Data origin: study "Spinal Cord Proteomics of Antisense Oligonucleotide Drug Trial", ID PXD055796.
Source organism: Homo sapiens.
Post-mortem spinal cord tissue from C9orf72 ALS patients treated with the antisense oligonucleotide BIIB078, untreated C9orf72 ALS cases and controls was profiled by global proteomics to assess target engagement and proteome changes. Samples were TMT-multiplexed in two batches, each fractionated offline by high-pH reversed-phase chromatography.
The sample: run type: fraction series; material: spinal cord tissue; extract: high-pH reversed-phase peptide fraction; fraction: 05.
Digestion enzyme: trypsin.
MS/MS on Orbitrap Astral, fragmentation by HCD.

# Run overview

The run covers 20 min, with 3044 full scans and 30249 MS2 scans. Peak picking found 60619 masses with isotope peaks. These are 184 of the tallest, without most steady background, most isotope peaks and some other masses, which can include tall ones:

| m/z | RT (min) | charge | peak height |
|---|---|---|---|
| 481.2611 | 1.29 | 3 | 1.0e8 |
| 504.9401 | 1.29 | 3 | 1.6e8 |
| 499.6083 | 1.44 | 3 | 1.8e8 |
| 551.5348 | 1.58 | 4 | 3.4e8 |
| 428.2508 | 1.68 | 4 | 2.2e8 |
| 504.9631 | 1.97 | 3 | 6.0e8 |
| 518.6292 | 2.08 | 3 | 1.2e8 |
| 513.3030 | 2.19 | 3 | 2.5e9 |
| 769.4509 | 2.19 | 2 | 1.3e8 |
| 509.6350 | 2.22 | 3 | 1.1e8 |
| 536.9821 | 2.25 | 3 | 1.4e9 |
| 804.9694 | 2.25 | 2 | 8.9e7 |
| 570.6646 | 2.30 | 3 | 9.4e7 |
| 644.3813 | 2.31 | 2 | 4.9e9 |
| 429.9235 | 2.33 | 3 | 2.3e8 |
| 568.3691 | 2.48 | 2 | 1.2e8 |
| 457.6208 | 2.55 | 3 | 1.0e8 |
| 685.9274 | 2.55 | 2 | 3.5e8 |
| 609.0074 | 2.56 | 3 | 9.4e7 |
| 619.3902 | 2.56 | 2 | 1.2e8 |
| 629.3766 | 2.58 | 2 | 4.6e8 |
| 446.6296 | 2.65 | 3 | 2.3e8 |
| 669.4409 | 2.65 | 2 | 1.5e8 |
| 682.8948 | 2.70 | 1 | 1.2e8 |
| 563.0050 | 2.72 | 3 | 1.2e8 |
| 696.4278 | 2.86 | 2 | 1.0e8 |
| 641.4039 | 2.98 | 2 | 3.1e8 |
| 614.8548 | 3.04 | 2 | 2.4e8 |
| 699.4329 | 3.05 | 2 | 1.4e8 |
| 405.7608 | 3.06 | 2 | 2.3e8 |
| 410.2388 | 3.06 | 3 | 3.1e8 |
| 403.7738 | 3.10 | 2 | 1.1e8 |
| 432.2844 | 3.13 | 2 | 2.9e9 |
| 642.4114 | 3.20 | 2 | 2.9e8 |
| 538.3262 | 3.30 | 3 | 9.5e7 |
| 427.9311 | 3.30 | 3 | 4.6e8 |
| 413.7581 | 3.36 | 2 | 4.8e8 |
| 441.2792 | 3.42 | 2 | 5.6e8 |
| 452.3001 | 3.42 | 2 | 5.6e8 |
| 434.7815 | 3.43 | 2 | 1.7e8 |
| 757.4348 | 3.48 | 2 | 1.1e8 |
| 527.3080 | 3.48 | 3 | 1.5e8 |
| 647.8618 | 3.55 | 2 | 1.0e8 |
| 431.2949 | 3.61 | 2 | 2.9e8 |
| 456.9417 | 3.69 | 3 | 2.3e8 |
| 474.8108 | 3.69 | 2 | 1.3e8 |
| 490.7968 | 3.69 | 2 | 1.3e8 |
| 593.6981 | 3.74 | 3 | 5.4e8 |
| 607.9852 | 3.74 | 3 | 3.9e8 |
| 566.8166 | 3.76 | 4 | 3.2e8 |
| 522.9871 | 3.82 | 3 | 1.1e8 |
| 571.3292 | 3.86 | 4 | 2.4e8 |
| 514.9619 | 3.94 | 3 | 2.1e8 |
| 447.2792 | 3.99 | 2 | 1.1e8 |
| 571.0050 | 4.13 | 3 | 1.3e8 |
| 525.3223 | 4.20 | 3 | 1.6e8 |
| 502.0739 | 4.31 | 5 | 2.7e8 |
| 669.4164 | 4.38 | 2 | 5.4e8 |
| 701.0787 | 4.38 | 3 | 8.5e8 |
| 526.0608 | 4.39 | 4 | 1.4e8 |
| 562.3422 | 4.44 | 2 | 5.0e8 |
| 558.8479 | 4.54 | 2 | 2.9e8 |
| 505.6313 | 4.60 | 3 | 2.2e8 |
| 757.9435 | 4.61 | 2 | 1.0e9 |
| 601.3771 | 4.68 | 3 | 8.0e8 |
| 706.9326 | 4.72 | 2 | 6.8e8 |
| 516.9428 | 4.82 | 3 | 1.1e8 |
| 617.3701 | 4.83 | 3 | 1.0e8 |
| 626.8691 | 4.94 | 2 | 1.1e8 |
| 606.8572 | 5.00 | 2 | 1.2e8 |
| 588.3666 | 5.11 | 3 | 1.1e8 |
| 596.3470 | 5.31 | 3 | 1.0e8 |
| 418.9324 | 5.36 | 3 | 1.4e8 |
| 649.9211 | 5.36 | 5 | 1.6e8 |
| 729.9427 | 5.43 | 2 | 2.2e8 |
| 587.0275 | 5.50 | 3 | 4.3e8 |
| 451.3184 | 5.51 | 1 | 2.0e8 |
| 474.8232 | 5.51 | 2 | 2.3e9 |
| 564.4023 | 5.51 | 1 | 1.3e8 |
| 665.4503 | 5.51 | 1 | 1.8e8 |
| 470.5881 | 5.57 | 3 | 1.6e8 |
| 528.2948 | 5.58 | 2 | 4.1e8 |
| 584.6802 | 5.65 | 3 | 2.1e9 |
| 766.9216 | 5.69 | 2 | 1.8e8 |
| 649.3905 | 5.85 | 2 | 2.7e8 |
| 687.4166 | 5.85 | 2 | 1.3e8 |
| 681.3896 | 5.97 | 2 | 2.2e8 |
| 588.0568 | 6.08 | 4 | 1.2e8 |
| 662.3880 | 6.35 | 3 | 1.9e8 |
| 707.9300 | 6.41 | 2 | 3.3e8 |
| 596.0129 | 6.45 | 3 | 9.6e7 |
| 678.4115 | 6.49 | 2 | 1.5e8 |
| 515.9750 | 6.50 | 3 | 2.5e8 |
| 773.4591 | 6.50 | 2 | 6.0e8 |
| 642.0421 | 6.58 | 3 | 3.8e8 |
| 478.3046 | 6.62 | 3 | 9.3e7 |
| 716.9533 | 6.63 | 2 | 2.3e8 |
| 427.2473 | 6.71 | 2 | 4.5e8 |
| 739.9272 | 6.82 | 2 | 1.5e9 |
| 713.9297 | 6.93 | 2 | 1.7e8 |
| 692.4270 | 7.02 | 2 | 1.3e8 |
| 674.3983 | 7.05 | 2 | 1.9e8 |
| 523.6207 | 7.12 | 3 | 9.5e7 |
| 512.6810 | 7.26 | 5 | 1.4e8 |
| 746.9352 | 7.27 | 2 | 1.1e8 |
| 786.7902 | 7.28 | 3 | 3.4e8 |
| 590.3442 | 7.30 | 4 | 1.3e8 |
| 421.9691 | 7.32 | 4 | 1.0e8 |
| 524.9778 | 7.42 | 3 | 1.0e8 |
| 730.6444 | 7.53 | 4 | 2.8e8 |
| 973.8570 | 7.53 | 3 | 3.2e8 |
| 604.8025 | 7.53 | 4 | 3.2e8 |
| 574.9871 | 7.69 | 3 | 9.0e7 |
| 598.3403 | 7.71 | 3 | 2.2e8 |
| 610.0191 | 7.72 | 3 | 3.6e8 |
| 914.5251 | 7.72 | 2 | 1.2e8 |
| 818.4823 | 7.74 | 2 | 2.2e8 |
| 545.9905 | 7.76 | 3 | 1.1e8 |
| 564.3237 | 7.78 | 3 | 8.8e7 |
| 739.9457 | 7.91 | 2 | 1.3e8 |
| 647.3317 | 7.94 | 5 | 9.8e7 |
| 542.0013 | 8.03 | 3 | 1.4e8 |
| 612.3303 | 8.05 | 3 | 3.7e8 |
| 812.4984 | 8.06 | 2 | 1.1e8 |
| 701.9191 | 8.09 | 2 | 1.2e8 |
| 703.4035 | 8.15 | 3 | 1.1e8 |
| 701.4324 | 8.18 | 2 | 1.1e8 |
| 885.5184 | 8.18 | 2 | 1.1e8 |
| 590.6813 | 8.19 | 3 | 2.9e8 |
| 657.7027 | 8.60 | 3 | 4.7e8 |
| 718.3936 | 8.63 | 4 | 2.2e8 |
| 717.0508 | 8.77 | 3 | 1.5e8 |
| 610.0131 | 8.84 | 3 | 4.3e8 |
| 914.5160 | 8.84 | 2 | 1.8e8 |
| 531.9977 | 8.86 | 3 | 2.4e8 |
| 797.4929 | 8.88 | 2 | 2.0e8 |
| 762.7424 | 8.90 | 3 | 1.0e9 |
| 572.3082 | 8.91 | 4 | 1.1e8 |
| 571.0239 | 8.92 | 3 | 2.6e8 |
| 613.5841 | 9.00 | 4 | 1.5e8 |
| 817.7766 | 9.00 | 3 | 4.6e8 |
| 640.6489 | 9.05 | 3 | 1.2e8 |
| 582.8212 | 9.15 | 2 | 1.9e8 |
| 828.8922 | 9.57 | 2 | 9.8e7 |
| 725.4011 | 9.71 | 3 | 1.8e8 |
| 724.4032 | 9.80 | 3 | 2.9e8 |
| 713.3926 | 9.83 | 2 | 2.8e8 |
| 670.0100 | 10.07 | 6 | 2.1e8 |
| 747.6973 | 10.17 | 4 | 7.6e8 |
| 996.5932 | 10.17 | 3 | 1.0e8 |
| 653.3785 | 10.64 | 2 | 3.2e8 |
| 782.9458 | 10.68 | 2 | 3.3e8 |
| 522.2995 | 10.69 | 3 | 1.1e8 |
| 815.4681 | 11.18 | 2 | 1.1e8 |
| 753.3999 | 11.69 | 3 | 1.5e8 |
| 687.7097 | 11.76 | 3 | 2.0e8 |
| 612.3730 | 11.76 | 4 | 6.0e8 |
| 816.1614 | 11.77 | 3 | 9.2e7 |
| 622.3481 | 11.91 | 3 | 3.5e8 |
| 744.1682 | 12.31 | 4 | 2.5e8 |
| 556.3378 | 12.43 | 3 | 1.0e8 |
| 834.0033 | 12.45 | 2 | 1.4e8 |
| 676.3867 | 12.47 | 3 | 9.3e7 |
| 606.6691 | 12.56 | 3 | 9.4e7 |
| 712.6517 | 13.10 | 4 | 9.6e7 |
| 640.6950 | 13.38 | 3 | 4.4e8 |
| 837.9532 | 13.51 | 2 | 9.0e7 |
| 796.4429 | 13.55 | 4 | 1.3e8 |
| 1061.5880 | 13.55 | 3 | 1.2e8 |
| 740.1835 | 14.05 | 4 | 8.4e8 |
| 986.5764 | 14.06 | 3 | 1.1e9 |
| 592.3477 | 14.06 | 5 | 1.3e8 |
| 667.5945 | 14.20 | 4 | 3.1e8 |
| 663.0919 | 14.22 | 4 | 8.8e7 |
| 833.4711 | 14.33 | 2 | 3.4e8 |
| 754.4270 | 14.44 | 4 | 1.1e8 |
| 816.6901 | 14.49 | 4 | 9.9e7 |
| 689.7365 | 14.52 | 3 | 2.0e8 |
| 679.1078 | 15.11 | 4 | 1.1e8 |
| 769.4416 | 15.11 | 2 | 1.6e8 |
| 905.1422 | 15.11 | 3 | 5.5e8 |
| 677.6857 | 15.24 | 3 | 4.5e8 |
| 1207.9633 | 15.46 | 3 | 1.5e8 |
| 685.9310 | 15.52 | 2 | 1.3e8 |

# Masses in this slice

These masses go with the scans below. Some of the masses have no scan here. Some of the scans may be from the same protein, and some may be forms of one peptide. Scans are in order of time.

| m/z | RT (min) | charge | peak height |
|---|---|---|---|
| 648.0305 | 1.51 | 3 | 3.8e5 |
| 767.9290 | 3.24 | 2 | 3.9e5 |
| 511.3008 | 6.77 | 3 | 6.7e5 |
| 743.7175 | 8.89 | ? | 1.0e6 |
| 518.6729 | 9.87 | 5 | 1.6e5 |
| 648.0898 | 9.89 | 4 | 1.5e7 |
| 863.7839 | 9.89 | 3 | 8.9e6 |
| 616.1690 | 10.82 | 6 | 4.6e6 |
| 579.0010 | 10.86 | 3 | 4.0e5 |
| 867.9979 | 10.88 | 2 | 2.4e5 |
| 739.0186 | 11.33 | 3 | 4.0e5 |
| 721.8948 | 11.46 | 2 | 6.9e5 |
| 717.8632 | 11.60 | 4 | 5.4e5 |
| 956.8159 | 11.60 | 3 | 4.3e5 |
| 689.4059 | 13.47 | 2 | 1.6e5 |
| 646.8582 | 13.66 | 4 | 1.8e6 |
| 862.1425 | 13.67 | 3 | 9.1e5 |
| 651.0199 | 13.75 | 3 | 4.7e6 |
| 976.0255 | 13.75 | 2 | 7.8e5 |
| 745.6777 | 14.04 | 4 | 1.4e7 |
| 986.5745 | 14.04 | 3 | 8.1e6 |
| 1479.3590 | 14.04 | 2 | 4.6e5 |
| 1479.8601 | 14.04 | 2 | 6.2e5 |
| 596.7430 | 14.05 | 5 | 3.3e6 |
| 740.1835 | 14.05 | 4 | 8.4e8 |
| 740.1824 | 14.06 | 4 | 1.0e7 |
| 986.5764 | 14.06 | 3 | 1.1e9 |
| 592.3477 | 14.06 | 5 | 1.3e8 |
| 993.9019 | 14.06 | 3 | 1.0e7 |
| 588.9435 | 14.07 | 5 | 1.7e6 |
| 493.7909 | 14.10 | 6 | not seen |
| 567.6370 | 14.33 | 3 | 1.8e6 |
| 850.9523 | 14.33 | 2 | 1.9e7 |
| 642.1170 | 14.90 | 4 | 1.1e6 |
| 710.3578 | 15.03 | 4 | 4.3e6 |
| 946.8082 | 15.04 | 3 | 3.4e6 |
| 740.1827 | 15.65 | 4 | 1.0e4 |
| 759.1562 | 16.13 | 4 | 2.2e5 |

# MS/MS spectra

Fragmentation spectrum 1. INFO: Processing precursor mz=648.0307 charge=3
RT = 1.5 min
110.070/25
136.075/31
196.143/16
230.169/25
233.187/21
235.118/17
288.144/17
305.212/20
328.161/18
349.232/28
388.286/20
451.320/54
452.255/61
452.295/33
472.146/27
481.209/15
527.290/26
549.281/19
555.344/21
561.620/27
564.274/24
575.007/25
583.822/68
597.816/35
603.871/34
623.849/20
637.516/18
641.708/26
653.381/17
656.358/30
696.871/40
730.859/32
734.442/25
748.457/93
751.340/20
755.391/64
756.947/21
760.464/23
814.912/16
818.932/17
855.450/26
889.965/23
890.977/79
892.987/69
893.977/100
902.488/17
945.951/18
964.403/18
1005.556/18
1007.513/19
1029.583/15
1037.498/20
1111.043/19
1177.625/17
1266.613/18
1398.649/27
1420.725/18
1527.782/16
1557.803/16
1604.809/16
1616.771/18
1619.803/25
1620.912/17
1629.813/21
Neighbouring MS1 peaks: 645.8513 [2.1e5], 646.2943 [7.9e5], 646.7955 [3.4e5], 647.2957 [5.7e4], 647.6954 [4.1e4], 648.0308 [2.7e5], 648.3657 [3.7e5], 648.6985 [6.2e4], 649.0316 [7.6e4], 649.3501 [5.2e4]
Peptide candidates:
1. [TMTpro]-C[Carbamidomethyl]C[Carbamidomethyl]K[TMTpro]HPEAK[TMTpro], 90%
Matched peaks:
  110.070 imm H
  305.212 intact tag
  451.320 y1+
  597.816 b4++
  748.457 y4+
  1029.583 a3+
  1177.625 b4-NH3+
  1420.725 b6+

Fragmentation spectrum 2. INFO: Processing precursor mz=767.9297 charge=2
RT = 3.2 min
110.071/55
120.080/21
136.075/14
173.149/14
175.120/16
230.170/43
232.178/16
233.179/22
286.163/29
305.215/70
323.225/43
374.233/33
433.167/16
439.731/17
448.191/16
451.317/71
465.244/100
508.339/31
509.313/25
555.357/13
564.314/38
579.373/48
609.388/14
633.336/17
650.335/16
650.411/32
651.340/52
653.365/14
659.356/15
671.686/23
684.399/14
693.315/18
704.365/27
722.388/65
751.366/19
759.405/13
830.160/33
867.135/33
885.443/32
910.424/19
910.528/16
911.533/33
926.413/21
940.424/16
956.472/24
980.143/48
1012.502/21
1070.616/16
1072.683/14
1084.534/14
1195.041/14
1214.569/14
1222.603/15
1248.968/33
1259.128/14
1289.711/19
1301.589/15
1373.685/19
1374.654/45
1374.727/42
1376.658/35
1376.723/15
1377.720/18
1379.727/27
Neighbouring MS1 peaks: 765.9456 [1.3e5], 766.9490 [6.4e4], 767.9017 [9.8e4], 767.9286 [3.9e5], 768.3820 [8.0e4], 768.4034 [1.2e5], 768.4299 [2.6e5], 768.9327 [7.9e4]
Peptide candidates:
1. [TMTpro]-C[Carbamidomethyl]VSAYAGAK[TMTpro], 99%
Matched peaks:
  136.075 imm Y
  305.215 intact tag
  451.317 y1+
  465.244 b1+
  564.314 b2+
  579.373 y3+
  633.336 b3-H2O+
  650.411 y4+
  651.340 b3+
  704.365 b4-H2O+
  722.388 b4+
  759.405 parent-NH3++
  885.443 b5+
  956.472 b6+
  1070.616 y8+
  1084.534 b8+

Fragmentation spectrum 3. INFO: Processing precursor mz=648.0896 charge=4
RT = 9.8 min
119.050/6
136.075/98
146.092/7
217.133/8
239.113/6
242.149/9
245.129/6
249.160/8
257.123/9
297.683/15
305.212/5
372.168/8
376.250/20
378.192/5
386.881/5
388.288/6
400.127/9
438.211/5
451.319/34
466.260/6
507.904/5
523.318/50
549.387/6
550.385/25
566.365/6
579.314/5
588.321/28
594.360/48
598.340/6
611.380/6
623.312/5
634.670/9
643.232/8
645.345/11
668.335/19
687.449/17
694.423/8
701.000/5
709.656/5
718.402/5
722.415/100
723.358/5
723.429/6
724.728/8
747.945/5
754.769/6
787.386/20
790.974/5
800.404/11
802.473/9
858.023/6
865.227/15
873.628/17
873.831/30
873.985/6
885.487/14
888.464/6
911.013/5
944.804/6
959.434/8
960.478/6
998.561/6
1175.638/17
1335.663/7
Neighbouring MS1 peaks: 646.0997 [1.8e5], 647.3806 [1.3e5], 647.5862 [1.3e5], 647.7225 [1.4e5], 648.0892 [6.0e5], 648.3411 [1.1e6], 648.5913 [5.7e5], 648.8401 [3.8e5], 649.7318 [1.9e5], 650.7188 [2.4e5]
Peptide candidates:
1. [TMTpro]-AFAQYLQQC[Carbamidomethyl]PFEDHVK[TMTpro], 99%
Matched peaks:
  136.075 imm Y
  217.133 int. PF-CO
  242.149 int. LQ
  245.129 int. PF
  257.123 int. QQ
  305.212 intact tag
  376.250 b1+
  451.319 y1+
  466.260 y5++
  523.318 b2+
  550.385 y2+
  566.365 a3+
  579.314 y7-H2O++
  588.321 y7++
  594.360 b3+
  623.312 y12+++
  668.335 y8++
  687.449 y3+
  694.423 a4+
  722.415 b4+
  723.358 y9-H2O++
  787.386 y10-H2O++
  802.473 y4+
  885.487 b5+
  998.561 b6+
  1175.638 y7+
  1335.663 y8+

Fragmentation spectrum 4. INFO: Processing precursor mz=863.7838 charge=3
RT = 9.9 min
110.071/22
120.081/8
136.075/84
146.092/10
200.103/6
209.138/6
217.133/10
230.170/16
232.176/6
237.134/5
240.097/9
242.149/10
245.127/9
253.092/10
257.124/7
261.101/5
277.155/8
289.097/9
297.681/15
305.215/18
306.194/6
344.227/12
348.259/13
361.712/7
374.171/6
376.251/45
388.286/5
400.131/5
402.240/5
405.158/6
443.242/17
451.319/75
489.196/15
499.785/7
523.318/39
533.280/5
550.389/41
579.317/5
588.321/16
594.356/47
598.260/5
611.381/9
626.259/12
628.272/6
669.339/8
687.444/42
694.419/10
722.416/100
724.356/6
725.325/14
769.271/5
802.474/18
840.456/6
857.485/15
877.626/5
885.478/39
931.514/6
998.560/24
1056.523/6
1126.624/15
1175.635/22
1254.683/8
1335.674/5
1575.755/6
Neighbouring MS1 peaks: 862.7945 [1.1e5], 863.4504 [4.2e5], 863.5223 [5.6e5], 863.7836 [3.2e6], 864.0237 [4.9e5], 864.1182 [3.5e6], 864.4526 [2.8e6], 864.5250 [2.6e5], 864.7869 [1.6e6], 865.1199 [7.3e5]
Same neutral mass as scan 3, in a different charge state and at about the same time. Shared peaks include scan 3's b6+, y1+, y2+, y3+, y4+, y7+, y7++ and y8+.
Peptide candidates:
1. [TMTpro]-AFAQYLQQC[Carbamidomethyl]PFEDHVK[TMTpro], 99%
Matched peaks:
  110.071 imm H
  120.081 imm F
  136.075 imm Y
  200.103 int. AQ
  209.138 int. HV-CO
  217.133 int. PF-CO
  237.134 int. HV
  242.149 int. LQ
  245.127 int. PF
  253.092 int. DH
  257.124 int. QQ
  261.101 int. QC[Carbamidomethyl]-CO
  277.155 int. YL
  289.097 int. QC[Carbamidomethyl]
  305.215 intact tag
  344.227 y3++
  348.259 a1+
  374.171 int. PFE
  376.251 b1+
  405.158 int. C[Carbamidomethyl]PF
  451.319 y1+
  489.196 int. PFED
  523.318 b2+
  550.389 y2+
  579.317 y7-H2O++
  588.321 y7++
  594.356 b3+
  626.259 int. PFEDH
  687.444 y3+
  694.419 a4+
  722.416 b4+
  725.325 int. PFEDHV
  802.474 y4+
  857.485 a5+
  885.478 b5+
  931.514 y5+
  998.560 b6+
  1126.624 b7+
  1175.635 y7+
  1254.683 b8+
  1335.674 y8+

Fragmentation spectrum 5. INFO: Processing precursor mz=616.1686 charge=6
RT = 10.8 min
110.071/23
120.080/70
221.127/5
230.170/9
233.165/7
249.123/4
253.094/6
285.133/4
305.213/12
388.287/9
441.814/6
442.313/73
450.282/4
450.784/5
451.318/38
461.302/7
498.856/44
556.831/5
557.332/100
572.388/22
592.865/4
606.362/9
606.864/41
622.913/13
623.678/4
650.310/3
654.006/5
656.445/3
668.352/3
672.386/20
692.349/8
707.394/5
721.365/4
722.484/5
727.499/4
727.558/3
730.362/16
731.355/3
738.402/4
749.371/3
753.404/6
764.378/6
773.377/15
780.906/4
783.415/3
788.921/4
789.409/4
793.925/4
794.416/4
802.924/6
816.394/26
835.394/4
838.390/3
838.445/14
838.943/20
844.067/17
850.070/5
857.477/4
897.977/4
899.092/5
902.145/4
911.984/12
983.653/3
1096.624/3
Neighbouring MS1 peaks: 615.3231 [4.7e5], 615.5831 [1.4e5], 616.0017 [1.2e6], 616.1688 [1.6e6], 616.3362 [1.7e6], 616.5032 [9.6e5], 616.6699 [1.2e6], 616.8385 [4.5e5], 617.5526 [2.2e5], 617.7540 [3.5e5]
Peptide candidates:
1. [TMTpro]-LVRPEVDVMC[Carbamidomethyl]TAFHDNEETFLK[TMTpro]K[TMTpro] at M+1, 99%
Matched peaks:
  110.071 imm H
  120.080 imm F
  221.127 int. TF-CO
  249.123 int. TF
  253.094 int. HD
  285.133 int. FH
  305.213 intact tag
  442.313 y2++
  450.282 b5++
  450.784 b5++ 13C
  451.318 y1+
  498.856 y3++
  557.332 b7++
  572.388 y4++
  606.864 b8++
  622.913 y5++
  623.678 y10+++
  654.006 b14+++
  656.445 b3-NH3+
  672.386 b9++
  692.349 b15+++
  730.362 b16+++
  773.377 b17+++
  783.415 y14+++
  793.925 b11-H2O++
  794.416 b11-NH3++
  802.924 b11++
  816.394 b18+++
  838.445 b12++
  838.943 b12++ 13C
  850.070 b19+++
  857.477 y9-H2O++
  899.092 b20+++
  911.984 b13++
  1096.624 b7-NH3+

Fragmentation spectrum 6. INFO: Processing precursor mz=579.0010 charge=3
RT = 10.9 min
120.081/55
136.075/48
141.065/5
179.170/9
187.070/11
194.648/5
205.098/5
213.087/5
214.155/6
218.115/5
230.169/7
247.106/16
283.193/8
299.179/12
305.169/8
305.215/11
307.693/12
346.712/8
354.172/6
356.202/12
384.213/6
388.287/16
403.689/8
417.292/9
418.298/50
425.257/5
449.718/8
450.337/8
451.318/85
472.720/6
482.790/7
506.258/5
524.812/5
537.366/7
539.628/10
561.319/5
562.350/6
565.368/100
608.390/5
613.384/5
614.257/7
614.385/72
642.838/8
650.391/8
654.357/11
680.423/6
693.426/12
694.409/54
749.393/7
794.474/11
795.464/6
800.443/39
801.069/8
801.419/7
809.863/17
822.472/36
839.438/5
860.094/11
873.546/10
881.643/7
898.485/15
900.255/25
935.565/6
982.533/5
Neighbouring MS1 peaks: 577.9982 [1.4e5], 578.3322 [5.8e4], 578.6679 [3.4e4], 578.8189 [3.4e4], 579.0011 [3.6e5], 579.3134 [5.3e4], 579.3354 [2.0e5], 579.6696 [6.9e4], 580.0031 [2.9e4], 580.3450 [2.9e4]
Peptide candidates:
1. [TMTpro]-LFEQLGEYK[TMTpro], 99%
Matched peaks:
  120.081 imm F
  136.075 imm Y
  187.070 int. GE
  299.179 y2-NH3++
  305.215 intact tag
  307.693 y2++
  418.298 b1+
  451.318 y1+
  537.366 a2+
  565.368 b2+
  614.385 y2+
  694.409 b3+
  794.474 a4+
  800.443 y4+
  822.472 b4+
  935.565 b5+

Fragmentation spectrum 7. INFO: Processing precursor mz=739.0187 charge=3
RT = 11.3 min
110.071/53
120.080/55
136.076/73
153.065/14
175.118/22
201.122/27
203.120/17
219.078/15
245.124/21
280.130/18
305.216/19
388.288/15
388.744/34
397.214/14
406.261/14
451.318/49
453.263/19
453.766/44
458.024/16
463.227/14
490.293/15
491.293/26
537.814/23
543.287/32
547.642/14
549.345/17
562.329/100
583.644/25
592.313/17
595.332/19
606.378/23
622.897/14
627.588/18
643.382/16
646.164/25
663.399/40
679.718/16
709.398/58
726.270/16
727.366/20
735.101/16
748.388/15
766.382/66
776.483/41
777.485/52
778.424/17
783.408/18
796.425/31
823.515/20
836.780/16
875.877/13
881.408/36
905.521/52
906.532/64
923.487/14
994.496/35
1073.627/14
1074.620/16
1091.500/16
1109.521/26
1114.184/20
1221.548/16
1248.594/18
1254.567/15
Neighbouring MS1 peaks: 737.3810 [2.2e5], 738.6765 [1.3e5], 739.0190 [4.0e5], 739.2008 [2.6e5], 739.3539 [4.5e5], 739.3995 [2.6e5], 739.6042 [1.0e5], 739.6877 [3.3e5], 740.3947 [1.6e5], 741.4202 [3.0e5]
Peptide candidates:
1. [TMTpro]-WAFSM[Oxidation]YDLDGNGYISR, 99%
Matched peaks:
  120.080 imm F
  136.076 imm Y
  175.118 y1+
  245.124 y2-NH3+
  305.216 intact tag
  491.293 b1+
  562.329 b2+
  709.398 b3+
  766.382 y7+
  778.424 b4-H2O+
  796.425 b4+
  881.408 y8+
  994.496 y9+
  1091.500 y10-H2O+
  1109.521 y10+
  1221.548 b7+
  1254.567 y11-H2O+

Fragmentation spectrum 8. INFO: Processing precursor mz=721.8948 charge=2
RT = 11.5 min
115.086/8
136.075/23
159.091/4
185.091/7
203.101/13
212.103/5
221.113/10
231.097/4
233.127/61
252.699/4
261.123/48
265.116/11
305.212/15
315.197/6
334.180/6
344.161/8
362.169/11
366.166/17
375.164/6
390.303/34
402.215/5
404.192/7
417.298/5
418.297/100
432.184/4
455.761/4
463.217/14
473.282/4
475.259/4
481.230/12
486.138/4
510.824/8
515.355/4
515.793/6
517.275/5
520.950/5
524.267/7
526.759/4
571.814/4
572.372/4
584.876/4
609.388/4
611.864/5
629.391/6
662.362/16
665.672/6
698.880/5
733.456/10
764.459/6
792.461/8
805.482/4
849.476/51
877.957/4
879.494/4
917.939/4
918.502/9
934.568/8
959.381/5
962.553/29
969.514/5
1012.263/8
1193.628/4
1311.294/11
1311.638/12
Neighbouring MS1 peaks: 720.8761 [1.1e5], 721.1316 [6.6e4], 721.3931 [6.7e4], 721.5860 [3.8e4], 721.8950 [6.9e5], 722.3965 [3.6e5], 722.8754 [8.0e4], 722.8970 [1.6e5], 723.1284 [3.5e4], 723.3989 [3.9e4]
Peptide candidates:
1. [TMTpro]-LPGGYGLPYTT, 99%
Matched peaks:
  136.075 imm Y
  203.101 y2-H2O+
  212.103 int. PGG
  221.113 y2+
  233.127 int. PY-CO
  261.123 int. PY
  265.116 int. YT
  305.212 intact tag
  344.161 int. PYT-H2O
  362.169 int. PYT
  366.166 y3-H2O+
  375.164 int. PGGY
  390.303 a1+
  418.297 b1+
  432.184 int. PGGYG
  463.217 y4-H2O+
  481.230 y4+
  515.355 b2+
  572.372 b3+
  629.391 b4+
  764.459 a5+
  792.461 b5+
  849.476 b6+
  934.568 a7+
  962.553 b7+

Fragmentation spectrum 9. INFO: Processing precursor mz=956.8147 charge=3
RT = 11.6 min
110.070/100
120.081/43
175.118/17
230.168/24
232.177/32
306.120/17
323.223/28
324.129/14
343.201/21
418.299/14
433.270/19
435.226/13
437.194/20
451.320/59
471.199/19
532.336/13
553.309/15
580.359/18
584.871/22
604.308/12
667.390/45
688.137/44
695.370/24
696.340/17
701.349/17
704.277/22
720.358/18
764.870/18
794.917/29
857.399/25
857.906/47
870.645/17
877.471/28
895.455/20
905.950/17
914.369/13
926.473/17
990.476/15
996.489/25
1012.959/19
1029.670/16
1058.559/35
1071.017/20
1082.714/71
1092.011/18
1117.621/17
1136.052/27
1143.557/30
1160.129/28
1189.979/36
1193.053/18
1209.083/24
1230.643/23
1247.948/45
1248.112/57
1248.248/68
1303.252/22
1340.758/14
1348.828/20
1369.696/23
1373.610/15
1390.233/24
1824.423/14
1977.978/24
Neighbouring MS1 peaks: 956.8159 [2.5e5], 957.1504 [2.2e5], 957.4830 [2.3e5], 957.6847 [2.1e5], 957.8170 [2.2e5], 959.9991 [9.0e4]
Peptide candidates:
1. [TMTpro]-EFNAETFTFHADIC[Carbamidomethyl]TLSEK[TMTpro], 99%
Matched peaks:
  110.070 imm H
  120.081 imm F
  324.129 int. HAD
  451.320 y1+
  471.199 int. FHAD
  580.359 y2+
  667.390 y3+
  695.370 b3+
  764.870 b10++
  857.906 b12++
  895.455 b5+
  996.489 b6+
  1143.557 b7+
  1209.083 y18-H2O++

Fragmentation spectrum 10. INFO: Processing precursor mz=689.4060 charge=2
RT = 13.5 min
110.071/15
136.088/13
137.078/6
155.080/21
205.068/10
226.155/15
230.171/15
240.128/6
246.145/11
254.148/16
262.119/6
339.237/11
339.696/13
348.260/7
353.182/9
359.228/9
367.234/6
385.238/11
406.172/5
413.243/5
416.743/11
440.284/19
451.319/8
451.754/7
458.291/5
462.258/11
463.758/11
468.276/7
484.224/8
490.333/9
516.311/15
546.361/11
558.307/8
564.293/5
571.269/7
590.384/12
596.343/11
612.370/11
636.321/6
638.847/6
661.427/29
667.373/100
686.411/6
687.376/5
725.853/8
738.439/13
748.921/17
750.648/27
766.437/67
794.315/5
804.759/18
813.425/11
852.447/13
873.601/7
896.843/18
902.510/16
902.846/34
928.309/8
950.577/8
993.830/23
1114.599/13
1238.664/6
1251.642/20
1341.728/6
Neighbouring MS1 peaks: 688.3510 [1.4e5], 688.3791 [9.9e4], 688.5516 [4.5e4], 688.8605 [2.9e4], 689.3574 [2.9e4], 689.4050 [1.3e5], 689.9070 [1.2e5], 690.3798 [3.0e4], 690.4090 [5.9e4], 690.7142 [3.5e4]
Peptide candidates:
1. [TMTpro]-YGAAVPGVLGGL, 99%
Matched peaks:
  246.145 y3+
  254.148 int. VPG
  359.228 y4+
  367.234 int. PGVL
  440.284 a1+
  458.291 y5+
  468.276 b1+
  596.343 b3+
  612.370 y7+
  667.373 b4+
  766.437 b5+
  902.510 b7-H2O+

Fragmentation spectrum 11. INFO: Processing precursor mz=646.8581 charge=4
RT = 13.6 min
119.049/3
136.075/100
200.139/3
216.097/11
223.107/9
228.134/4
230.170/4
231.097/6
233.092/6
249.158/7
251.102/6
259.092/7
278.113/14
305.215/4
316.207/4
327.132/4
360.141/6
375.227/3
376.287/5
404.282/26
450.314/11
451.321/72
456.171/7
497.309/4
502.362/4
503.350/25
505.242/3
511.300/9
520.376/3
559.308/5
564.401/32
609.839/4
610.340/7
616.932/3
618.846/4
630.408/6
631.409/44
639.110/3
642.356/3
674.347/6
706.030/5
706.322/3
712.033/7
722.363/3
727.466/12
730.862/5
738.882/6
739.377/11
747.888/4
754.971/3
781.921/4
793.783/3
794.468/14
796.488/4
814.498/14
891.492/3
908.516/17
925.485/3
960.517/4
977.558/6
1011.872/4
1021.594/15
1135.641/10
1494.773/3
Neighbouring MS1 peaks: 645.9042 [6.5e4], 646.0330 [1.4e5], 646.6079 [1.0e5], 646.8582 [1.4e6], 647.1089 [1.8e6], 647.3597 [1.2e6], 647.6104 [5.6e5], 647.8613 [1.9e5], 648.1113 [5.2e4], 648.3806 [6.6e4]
Peptide candidates:
1. [TMTpro]-VVQYNINTEELYSYLK[TMTpro], 99%
Matched peaks:
  136.075 imm Y
  200.139 int. VQ-CO
  216.097 int. NT
  223.107 int. YS-CO
  228.134 int. VQ
  231.097 int. TE
  233.092 int. YS-H2O
  251.102 int. YS
  259.092 int. EE
  278.113 int. YN
  305.215 intact tag
  360.141 int. TEE
  376.287 a1+
  404.282 b1+
  451.321 y1+
  503.350 b2+
  505.242 int. VQYN
  564.401 y2+
  610.340 y7++
  631.409 b3+
  642.356 parent-H2O++++
  727.466 y3+
  794.468 b4+
  796.488 y4-H2O+
  814.498 y4+
  891.492 b5-NH3+
  908.516 b5+
  977.558 y5+
  1021.594 b6+
  1135.641 b7+
  1494.773 b10+

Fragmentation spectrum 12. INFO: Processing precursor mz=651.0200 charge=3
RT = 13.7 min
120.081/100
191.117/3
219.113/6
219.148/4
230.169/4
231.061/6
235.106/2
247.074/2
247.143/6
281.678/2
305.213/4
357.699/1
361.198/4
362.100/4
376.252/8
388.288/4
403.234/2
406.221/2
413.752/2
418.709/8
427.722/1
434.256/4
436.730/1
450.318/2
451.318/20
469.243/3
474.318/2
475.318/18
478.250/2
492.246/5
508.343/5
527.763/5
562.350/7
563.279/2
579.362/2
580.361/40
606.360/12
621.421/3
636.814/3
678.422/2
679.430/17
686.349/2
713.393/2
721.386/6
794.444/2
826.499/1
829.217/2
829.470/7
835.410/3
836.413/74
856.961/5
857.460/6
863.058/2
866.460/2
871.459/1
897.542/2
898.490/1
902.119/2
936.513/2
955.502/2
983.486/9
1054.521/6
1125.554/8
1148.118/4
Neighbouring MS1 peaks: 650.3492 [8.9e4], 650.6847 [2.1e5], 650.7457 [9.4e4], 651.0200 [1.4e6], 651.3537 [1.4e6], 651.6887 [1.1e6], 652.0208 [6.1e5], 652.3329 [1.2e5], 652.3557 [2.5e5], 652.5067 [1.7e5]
Peptide candidates:
1. [TMTpro]-AVMDDFAAFVEK[TMTpro], 99%
Matched peaks:
  120.081 imm F
  191.117 int. FA-CO
  219.113 int. FA
  219.148 int. FV-CO
  231.061 int. DD
  247.074 int. MD
  247.143 int. FV
  281.678 y2-H2O++
  305.213 intact tag
  362.100 int. MDD
  376.252 b1+
  413.752 y4++
  451.318 y1+
  475.318 b2+
  562.350 y2-H2O+
  580.361 y2+
  606.360 b3+
  679.430 y3+
  721.386 b4+
  826.499 y4+
  836.413 b5+
  897.542 y5+
  983.486 b6+
  1054.521 b7+
  1125.554 b8+

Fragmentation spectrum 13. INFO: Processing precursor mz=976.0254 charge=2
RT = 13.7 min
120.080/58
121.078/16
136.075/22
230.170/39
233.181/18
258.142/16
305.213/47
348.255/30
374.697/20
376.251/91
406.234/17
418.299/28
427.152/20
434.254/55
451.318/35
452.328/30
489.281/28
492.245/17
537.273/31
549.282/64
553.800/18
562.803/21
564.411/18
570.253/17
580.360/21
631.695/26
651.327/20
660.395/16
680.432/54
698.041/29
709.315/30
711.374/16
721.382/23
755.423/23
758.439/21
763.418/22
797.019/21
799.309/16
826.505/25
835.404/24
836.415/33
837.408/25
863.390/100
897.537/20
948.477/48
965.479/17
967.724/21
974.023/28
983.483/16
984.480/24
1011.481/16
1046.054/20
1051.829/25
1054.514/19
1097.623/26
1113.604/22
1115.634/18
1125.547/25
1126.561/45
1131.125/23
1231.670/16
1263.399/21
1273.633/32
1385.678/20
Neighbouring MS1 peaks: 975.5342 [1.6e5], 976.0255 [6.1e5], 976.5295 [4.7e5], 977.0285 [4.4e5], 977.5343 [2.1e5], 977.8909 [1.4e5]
Same neutral mass as scan 12, in a different charge state and at about the same time. The peaks in common include scan 12's b5+, b6+, b7+, b8+, y1+, y2+, y4+ and y5+.
Peptide candidates:
1. [TMTpro]-AVMDDFAAFVEK[TMTpro], 99%
Matched peaks:
  120.080 imm F
  305.213 intact tag
  348.255 a1+
  376.251 b1+
  451.318 y1+
  580.360 y2+
  721.382 b4+
  826.505 y4+
  836.415 b5+
  897.537 y5+
  965.479 b6-H2O+
  983.483 b6+
  1054.514 b7+
  1097.623 y7-H2O+
  1115.634 y7+
  1125.547 b8+

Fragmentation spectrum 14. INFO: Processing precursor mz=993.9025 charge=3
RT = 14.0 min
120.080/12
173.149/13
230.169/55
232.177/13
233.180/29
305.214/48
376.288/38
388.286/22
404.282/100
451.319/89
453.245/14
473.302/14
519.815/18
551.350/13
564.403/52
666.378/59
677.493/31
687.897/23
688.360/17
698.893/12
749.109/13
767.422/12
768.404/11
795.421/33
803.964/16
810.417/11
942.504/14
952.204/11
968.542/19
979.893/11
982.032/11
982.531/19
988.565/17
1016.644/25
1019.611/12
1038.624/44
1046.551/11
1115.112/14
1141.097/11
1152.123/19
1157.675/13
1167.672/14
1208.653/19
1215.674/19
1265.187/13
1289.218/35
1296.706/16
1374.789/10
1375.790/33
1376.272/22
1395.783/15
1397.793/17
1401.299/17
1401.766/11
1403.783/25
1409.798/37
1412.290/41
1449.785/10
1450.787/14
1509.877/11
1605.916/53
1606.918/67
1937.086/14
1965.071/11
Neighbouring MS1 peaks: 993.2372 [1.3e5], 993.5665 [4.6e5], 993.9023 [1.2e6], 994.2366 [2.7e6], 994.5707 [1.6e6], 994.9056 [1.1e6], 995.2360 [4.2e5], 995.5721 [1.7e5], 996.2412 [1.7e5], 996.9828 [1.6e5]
Peptide candidates:
1. [TMTpro]-VFDEFK[TMTpro]PLVEEPQNLIK[TMTpro] + a sodium ion in place of a proton (+21.982 Da) (site open), 90%
Matched peaks:
  120.080 imm F
  305.214 intact tag
  376.288 a1+
  404.282 b1+
  451.319 y1+
  453.245 int. PQNL
  551.350 b2+
  564.403 y2+
  666.378 b3+
  677.493 y3+
  687.897 b6++
  767.422 a4+
  795.421 b4+
  982.531 b11++
  1016.644 y6+
  1019.611 y12++
  1152.123 b14++
  1157.675 y14++
  1167.672 y7+
  1208.653 b15++
  1265.187 b16++
  1296.706 y8+
  1374.789 b6+
  1395.783 y9+
  1605.916 y11+
  1606.918 y11+ 13C

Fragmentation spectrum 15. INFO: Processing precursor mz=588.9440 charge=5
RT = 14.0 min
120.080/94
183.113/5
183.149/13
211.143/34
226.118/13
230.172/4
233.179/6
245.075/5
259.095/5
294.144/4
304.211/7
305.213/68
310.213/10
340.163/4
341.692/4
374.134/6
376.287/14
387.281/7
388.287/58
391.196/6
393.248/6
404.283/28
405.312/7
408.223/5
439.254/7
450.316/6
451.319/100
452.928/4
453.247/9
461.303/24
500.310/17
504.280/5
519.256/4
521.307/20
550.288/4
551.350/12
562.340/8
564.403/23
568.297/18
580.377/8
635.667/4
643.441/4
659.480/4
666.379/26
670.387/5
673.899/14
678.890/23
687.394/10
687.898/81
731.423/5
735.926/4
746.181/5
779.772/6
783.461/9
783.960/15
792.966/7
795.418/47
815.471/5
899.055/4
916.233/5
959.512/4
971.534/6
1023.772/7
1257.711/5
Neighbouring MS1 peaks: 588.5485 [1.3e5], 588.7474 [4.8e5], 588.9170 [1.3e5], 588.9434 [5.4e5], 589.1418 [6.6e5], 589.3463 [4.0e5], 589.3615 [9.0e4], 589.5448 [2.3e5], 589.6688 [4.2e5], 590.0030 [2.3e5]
Peptide candidates:
1. [TMTpro]-VFDEFK[TMTpro]PLVEEPQN[Ammonia-loss]LIK[TMTpro], 45%
2. [TMTpro]-VFDEFK[TMTpro]PLVEEPQ[Ammonia-loss]NLIK[TMTpro], 30%
Matched peaks for the leading candidate:
  120.080 imm F
  183.149 int. PL-CO
  211.143 int. PL
  226.118 int. PQ
  245.075 int. DE
  305.213 intact tag
  310.213 int. PLV
  376.287 a1+
  404.283 b1+
  439.254 int. PLVE
  451.319 y1+
  500.310 y6++
  551.350 b2+
  564.403 y2+
  568.297 int. PLVEE
  580.377 int. FK[TMTpro]
  643.441 int. K[TMTpro]PL
  659.480 y3-H2O+
  666.379 b3+
  678.890 y9++
  687.898 b6++
  735.926 parent++++
  783.960 y11++
  792.966 b8++
  795.418 b4+
  971.534 b11++
  1257.711 y8+

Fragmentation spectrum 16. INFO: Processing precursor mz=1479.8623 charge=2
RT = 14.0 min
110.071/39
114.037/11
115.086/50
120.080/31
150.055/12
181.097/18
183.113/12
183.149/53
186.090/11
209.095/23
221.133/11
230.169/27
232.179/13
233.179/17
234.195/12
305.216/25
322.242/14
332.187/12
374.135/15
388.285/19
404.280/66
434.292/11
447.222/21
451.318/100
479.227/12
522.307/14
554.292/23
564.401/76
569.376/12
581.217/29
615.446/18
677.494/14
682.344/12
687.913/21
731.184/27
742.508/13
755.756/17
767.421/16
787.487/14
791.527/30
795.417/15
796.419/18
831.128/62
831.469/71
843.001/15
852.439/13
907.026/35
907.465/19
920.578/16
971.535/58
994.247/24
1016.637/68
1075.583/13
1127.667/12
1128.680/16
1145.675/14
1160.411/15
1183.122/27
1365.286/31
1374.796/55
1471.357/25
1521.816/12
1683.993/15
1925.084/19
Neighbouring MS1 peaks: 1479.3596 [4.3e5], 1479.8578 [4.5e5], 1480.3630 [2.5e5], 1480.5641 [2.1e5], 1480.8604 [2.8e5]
Peptide candidates:
1. [TMTpro]-VFDEFK[TMTpro]PLVEEPQNLIK[TMTpro] at M+1, 99%
Matched peaks:
  120.080 imm F
  404.280 b1+
  434.292 y1-NH3+
  451.318 y1+
  564.401 y2+
  677.494 y3+
  742.508 int. K[TMTpro]PLV
  767.421 a4+
  791.527 y4+
  795.417 b4+
  796.419 b4+ 13C
  907.026 b10++
  971.535 b11++
  1016.637 y6+
  1075.583 b13-NH3++
  1127.667 y7-H2O+
  1145.675 y7+
  1374.796 b6+
  1683.993 b9+

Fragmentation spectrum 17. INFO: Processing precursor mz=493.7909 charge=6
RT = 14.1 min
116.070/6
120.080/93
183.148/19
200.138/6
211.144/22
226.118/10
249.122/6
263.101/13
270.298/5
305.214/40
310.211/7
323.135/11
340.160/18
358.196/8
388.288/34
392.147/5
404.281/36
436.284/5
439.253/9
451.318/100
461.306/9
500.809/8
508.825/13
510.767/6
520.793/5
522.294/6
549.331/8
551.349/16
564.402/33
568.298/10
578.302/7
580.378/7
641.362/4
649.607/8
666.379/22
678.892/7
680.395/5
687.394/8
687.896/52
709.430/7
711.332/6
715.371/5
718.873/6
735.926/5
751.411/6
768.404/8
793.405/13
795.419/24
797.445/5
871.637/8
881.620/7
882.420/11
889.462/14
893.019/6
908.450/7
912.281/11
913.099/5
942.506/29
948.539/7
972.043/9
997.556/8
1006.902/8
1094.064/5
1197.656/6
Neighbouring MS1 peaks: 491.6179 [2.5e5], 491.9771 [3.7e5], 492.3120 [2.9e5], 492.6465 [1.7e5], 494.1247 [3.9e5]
Against scan 14, the neutral mass is about 21.98 Da lighter. Shared peaks include scan 14's b1+, b2+, b3+, b4+, b6++, y1+ and y2+. Moved by the same mass, divided by the ion's charge: scan 14's b15++ to 1197.656.
Peptide candidates:
1. [TMTpro]-VFDEFK[TMTpro]PLVEEPQNLIK[TMTpro], 99%
Matched peaks:
  120.080 imm F
  183.148 int. PL-CO
  211.144 int. PL
  226.118 int. PQ
  263.101 int. FD
  305.214 intact tag
  310.211 int. PLV
  340.160 int. PQN
  404.281 b1+
  439.253 int. PLVE
  451.318 y1+
  508.825 y6++
  551.349 b2+
  564.402 y2+
  568.298 int. PLVEE
  580.378 int. FK[TMTpro]
  666.379 b3+
  678.892 b6-H2O++
  687.394 y9++
  687.896 b6++
  795.419 b4+
  1197.656 b15++

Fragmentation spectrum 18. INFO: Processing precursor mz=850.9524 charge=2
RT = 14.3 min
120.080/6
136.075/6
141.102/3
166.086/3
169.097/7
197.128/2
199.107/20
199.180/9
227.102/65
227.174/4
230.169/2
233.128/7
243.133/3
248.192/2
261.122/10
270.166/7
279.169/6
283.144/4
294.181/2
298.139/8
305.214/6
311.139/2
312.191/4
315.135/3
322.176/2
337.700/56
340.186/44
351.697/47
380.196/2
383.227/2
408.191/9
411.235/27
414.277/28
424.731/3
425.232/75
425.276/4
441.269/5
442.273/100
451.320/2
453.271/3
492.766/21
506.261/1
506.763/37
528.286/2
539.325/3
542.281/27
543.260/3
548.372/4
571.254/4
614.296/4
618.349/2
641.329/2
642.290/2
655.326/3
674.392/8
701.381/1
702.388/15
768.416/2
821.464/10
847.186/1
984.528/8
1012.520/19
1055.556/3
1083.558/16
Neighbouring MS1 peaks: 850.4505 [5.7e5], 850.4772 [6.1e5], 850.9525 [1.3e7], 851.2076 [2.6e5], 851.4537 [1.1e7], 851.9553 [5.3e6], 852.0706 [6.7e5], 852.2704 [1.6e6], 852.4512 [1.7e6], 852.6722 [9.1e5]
Peptide candidates:
1. [TMTpro]-HPYFYAPELLF, 99%
Matched peaks:
  120.080 imm F
  136.075 imm Y
  166.086 y1+
  279.169 y2+
  298.139 int. APE
  305.214 intact tag
  322.176 int. PEL-H2O
  340.186 int. PEL
  408.191 int. PYF
  414.277 a1+
  442.273 b1+
  453.271 int. PELL
  506.763 b5++
  539.325 b2+
  542.281 b6++
  571.254 int. PYFY
  618.349 y5+
  642.290 int. PYFYA
  655.326 b8++
  674.392 a3+
  702.388 b3+
  768.416 b10++
  984.528 a5+
  1012.520 b5+
  1055.556 a6+
  1083.558 b6+

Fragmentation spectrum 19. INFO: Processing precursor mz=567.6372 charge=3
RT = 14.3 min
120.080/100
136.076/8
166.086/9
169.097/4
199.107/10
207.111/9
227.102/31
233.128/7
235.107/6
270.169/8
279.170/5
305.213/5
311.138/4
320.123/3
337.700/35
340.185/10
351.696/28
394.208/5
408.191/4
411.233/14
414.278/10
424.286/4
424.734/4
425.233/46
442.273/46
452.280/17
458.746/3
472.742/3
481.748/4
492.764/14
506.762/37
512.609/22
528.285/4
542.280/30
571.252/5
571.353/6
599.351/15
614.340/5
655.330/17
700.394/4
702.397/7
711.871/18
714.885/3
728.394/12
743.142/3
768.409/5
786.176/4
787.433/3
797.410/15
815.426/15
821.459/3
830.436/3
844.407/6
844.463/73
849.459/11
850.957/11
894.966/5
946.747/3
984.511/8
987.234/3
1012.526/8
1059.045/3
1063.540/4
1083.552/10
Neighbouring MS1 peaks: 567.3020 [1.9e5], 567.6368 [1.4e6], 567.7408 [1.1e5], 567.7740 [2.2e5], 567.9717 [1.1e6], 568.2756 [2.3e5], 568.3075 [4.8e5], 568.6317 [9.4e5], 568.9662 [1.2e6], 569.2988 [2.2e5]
Same neutral mass as scan 18, in a different charge state and at about the same time. The peaks in common include scan 18's b5+, b5++, b6+, b6++, b8++, b10++, y1+ and y2+.
Peptide candidates:
1. [TMTpro]-HPYFYAPELLF, 99%
Matched peaks:
  120.080 imm F
  136.076 imm Y
  166.086 y1+
  169.097 int. AP
  199.107 int. PE-CO
  207.111 int. YA-CO
  227.102 int. PE
  235.107 int. YA
  270.169 b2++
  279.170 y2+
  305.213 intact tag
  311.138 int. YF
  340.185 int. PEL
  351.696 b3++
  408.191 int. PYF
  414.278 a1+
  425.233 b4++
  442.273 b1+
  506.762 b5++
  542.280 b6++
  571.252 int. PYFY
  655.330 b8++
  702.397 b3+
  711.871 b9++
  768.409 b10++
  821.459 a4+
  849.459 b4+
  850.957 parent++
  1012.526 b5+
  1083.552 b6+

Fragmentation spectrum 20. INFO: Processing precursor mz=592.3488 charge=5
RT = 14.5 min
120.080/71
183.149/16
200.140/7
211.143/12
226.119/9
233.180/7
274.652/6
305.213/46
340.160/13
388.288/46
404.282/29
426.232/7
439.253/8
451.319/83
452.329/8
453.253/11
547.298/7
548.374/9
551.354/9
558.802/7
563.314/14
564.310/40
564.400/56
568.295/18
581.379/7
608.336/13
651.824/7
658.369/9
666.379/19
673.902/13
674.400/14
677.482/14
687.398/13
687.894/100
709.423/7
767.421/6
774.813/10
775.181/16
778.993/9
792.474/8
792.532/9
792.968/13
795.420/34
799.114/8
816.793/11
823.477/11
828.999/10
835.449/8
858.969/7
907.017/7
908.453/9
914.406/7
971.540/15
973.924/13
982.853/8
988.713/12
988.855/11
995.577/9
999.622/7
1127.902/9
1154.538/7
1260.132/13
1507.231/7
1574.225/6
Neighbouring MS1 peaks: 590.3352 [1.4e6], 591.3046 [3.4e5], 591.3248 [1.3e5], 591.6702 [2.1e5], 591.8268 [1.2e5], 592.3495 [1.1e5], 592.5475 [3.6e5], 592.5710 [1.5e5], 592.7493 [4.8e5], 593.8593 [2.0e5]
The same neutral mass as scan 17, in a different charge state and at about the same time. Recurring here: scan 17's b1+, b2+, b3+, b4+, b6++, y1+, y2+ and y9++.
Peptide candidates:
1. [TMTpro]-VFDEFK[TMTpro]PLVEEPQNLIK[TMTpro], 99%
Matched peaks:
  120.080 imm F
  183.149 int. PL-CO
  211.143 int. PL
  226.119 int. PQ
  305.213 intact tag
  340.160 int. PQN
  404.282 b1+
  439.253 int. PLVE
  451.319 y1+
  551.354 b2+
  564.400 y2+
  568.295 int. PLVEE
  666.379 b3+
  677.482 y3+
  687.398 y9++
  687.894 b6++
  709.423 int. EFK[TMTpro]
  767.421 a4+
  792.474 y11++
  792.968 b8++
  795.420 b4+
  907.017 b10++
  971.540 b11++
  999.622 y6-NH3+

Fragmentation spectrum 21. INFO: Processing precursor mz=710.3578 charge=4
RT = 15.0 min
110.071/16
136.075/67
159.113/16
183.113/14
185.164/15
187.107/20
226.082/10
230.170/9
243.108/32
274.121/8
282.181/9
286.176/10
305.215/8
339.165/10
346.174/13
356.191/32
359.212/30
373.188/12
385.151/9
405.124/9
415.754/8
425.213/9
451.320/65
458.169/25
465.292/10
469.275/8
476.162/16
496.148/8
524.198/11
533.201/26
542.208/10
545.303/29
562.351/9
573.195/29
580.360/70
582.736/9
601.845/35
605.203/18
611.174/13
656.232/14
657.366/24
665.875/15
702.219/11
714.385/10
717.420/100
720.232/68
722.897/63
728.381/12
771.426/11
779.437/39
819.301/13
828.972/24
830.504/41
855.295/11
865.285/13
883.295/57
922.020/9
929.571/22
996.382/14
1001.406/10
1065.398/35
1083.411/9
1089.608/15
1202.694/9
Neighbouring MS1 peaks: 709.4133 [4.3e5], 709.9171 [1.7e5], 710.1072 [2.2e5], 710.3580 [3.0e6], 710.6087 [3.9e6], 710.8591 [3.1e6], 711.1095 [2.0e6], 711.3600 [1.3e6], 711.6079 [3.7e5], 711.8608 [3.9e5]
Peptide candidates:
1. M[Oxidation]PC[Carbamidomethyl]AEDYLSVVLNQLC[Carbamidomethyl]VLHEK[TMTpro], 95%
Matched peaks:
  110.071 imm H
  136.075 imm Y
  159.113 int. SV-CO
  187.107 int. SV
  243.108 int. NQ
  274.121 int. LC[Carbamidomethyl]
  286.176 int. SVV
  305.215 intact tag
  356.191 int. LNQ
  359.212 y3++
  373.188 int. LC[Carbamidomethyl]V
  405.124 b3+
  415.754 y4++
  451.320 y1+
  458.169 int. PC[Carbamidomethyl]AE
  465.292 y5++
  469.275 int. LNQL
  476.162 b4+
  545.303 y6++
  562.351 y2-H2O+
  573.195 int. PC[Carbamidomethyl]AED
  580.360 y2+
  601.845 y7++
  605.203 b5+
  656.232 b6-CH4SO+
  657.366 y8-NH3++
  665.875 y8++
  702.219 b6-H2O+
  714.385 y9-NH3++
  717.420 y3+
  720.232 b6+
  722.897 y9++
  779.437 y10++
  819.301 b7-CH4SO+
  828.972 y11++
  830.504 y4+
  855.295 a7+
  865.285 b7-H2O+
  883.295 b7+
  922.020 y13++
  929.571 y5+
  996.382 b8+
  1065.398 b9-H2O+
  1083.411 b9+
  1089.608 y6+
  1202.694 y7+

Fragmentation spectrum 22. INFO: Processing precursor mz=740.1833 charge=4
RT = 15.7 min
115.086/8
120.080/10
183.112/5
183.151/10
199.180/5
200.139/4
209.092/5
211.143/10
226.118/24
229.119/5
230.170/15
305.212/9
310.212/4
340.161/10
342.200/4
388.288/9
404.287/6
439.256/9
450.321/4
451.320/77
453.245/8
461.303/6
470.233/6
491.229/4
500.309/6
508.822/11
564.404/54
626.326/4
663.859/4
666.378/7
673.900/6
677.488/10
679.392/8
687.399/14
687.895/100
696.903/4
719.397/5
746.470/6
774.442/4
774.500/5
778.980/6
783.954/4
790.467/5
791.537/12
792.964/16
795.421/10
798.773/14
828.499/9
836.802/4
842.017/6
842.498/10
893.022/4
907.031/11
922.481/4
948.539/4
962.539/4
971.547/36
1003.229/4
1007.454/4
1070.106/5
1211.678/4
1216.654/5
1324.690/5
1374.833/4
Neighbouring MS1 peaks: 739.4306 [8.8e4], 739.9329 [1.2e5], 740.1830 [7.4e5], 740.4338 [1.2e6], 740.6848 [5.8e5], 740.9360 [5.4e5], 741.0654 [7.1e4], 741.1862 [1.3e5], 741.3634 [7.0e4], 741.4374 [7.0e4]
The same neutral mass as scan 17, in a different charge state, but 2 min later. The peaks in common include that scan's b1+, b3+, b4+, b6++, y1+, y2+, y6++ and y9++.
Peptide candidates:
1. [TMTpro]-VFDEFK[TMTpro]PLVEEPQNLIK[TMTpro], 99%
Matched peaks:
  120.080 imm F
  183.151 int. PL-CO
  211.143 int. PL
  226.118 int. PQ
  229.119 int. VE
  305.212 intact tag
  310.212 int. PLV
  340.161 int. PQN
  342.200 int. LVE
  404.287 b1+
  439.256 int. PLVE
  451.320 y1+
  453.245 int. PQNL
  500.309 y6-NH3++
  508.822 y6++
  564.404 y2+
  666.378 b3+
  677.488 y3+
  679.392 b6-NH3++
  687.399 y9++
  687.895 b6++
  774.500 y4-NH3+
  783.954 b8-H2O++
  791.537 y4+
  792.964 b8++
  795.421 b4+
  842.498 b9++
  907.031 b10++
  962.539 b11-H2O++
  971.547 b11++

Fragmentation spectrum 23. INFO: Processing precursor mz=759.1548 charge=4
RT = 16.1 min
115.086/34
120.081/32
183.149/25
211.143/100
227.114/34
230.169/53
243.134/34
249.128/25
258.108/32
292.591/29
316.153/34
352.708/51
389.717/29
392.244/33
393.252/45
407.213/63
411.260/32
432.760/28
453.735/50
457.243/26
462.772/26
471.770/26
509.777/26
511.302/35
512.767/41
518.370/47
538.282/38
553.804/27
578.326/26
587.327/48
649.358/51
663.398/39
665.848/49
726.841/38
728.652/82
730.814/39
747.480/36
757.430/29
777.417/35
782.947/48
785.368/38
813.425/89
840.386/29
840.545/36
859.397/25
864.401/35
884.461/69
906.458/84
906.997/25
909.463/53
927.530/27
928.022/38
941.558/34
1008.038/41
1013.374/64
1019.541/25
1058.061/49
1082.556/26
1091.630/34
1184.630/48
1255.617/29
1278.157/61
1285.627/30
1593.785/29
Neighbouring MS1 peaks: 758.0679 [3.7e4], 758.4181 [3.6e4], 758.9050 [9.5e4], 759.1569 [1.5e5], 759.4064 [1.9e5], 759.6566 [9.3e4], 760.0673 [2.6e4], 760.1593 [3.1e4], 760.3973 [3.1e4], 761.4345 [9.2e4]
Peptide candidates:
1. [TMTpro]-SWAQELGAPIISIDYSLAPEAPFPR at M+1, 90%
Matched peaks:
  120.081 imm F
  392.244 b1+
  407.213 y7++
  411.260 int. PIIS
  578.326 b2+
  587.327 y5+
  649.358 b3+
  777.417 b4+
  813.425 y7+
  884.461 y8+
  906.458 b5+
  1019.541 b6+

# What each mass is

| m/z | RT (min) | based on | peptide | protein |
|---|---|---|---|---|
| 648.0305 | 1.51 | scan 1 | [TMTpro]-C[Carbamidomethyl]C[Carbamidomethyl]K[TMTpro]HPEAK[TMTpro] | ALB |
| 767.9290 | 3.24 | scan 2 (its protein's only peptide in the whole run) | [TMTpro]-C[Carbamidomethyl]VSAYAGAK[TMTpro] | LIPE (rests on one peptide) |
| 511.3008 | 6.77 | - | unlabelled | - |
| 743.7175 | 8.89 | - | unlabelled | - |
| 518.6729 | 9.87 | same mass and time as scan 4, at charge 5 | [TMTpro]-AFAQYLQQC[Carbamidomethyl]PFEDHVK[TMTpro] | ALB |
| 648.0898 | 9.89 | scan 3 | [TMTpro]-AFAQYLQQC[Carbamidomethyl]PFEDHVK[TMTpro] | ALB |
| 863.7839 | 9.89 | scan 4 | [TMTpro]-AFAQYLQQC[Carbamidomethyl]PFEDHVK[TMTpro] | ALB |
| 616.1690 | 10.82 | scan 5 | [TMTpro]-LVRPEVDVMC[Carbamidomethyl]TAFHDNEETFLK[TMTpro]K[TMTpro] at M+1 | ALB |
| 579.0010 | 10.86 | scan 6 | [TMTpro]-LFEQLGEYK[TMTpro] | ALB |
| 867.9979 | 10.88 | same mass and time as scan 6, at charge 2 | [TMTpro]-LFEQLGEYK[TMTpro] | ALB |
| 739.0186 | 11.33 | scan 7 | [TMTpro]-WAFSM[Oxidation]YDLDGNGYISR | HPCA (or a close relative) |
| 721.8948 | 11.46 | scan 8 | [TMTpro]-LPGGYGLPYTT | ELN |
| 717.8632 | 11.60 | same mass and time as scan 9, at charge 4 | [TMTpro]-EFNAETFTFHADIC[Carbamidomethyl]TLSEK[TMTpro] | ALB |
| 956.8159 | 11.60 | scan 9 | [TMTpro]-EFNAETFTFHADIC[Carbamidomethyl]TLSEK[TMTpro] | ALB |
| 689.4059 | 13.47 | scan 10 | [TMTpro]-YGAAVPGVLGGL | ELN |
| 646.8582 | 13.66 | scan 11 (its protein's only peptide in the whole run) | [TMTpro]-VVQYNINTEELYSYLK[TMTpro] | ACTR10 (rests on one peptide) |
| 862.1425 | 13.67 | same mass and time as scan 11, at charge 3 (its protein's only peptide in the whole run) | [TMTpro]-VVQYNINTEELYSYLK[TMTpro] | ACTR10 (rests on one peptide) |
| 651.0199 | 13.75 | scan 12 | [TMTpro]-AVMDDFAAFVEK[TMTpro] | ALB |
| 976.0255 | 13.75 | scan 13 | [TMTpro]-AVMDDFAAFVEK[TMTpro] | ALB |
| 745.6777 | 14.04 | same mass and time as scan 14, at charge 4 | [TMTpro]-VFDEFK[TMTpro]PLVEEPQNLIK[TMTpro] with a sodium ion in place of a proton (+21.982 Da) (unlocalised) | ALB |
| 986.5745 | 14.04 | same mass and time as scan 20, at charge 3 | [TMTpro]-VFDEFK[TMTpro]PLVEEPQNLIK[TMTpro] | ALB |
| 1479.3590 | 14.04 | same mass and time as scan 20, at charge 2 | [TMTpro]-VFDEFK[TMTpro]PLVEEPQNLIK[TMTpro] | ALB |
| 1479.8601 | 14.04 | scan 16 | [TMTpro]-VFDEFK[TMTpro]PLVEEPQNLIK[TMTpro] at M+1 | ALB |
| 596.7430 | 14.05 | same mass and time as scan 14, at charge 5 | [TMTpro]-VFDEFK[TMTpro]PLVEEPQNLIK[TMTpro] plus a sodium ion in place of a proton (+21.982 Da), site not determined | ALB |
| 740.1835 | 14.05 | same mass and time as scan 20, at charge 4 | [TMTpro]-VFDEFK[TMTpro]PLVEEPQNLIK[TMTpro] | ALB |
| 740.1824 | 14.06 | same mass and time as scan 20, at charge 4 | [TMTpro]-VFDEFK[TMTpro]PLVEEPQNLIK[TMTpro] | ALB |
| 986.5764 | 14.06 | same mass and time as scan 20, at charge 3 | [TMTpro]-VFDEFK[TMTpro]PLVEEPQNLIK[TMTpro] | ALB |
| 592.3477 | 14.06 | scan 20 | [TMTpro]-VFDEFK[TMTpro]PLVEEPQNLIK[TMTpro] | ALB |
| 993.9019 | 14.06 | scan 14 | [TMTpro]-VFDEFK[TMTpro]PLVEEPQNLIK[TMTpro] with a sodium ion in place of a proton (+21.982 Da); the site is not settled | ALB |
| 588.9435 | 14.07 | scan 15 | [TMTpro]-VFDEFK[TMTpro]PLVEEPQN[Ammonia-loss]LIK[TMTpro] (only a guess) | ALB, if the peptide is right |
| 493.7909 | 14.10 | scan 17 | [TMTpro]-VFDEFK[TMTpro]PLVEEPQNLIK[TMTpro] | ALB |
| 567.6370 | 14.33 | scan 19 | [TMTpro]-HPYFYAPELLF | ALB |
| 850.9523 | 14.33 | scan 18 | [TMTpro]-HPYFYAPELLF | ALB |
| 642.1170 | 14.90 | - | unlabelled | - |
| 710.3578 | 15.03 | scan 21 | M[Oxidation]PC[Carbamidomethyl]AEDYLSVVLNQLC[Carbamidomethyl]VLHEK[TMTpro] | ALB |
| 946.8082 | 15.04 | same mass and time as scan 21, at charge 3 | M[Oxidation]PC[Carbamidomethyl]AEDYLSVVLNQLC[Carbamidomethyl]VLHEK[TMTpro] | ALB |
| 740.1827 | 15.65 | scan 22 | [TMTpro]-VFDEFK[TMTpro]PLVEEPQNLIK[TMTpro] | ALB |
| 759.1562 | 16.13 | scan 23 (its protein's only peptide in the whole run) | [TMTpro]-SWAQELGAPIISIDYSLAPEAPFPR at M+1 | LIPE (rests on one peptide) |

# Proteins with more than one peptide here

- Scans 1, 3, 4, 5, 6, 9, 12, 13, 14, 16, 17, 18, 19, 20, 21 and 22: 9 peptides of Albumin (ALB, P02768). These scans cover residues 50-65, 139-161, 170-180, 397-413, 418-426, 461-468, 470-490, 525-543 and 570-581 of its 609 residues. Scan 15 may belong here too.
- Scans 2 and 23: 2 peptides of Hormone-sensitive lipase (LIPE, Q05469). These scans cover residues 669-693 and 783-791 of its 1076 residues.
- Scans 8 and 10: 2 peptides of Elastin (ELN, P15502). These scans cover residues 213-223 and 657-668 of its 786 residues.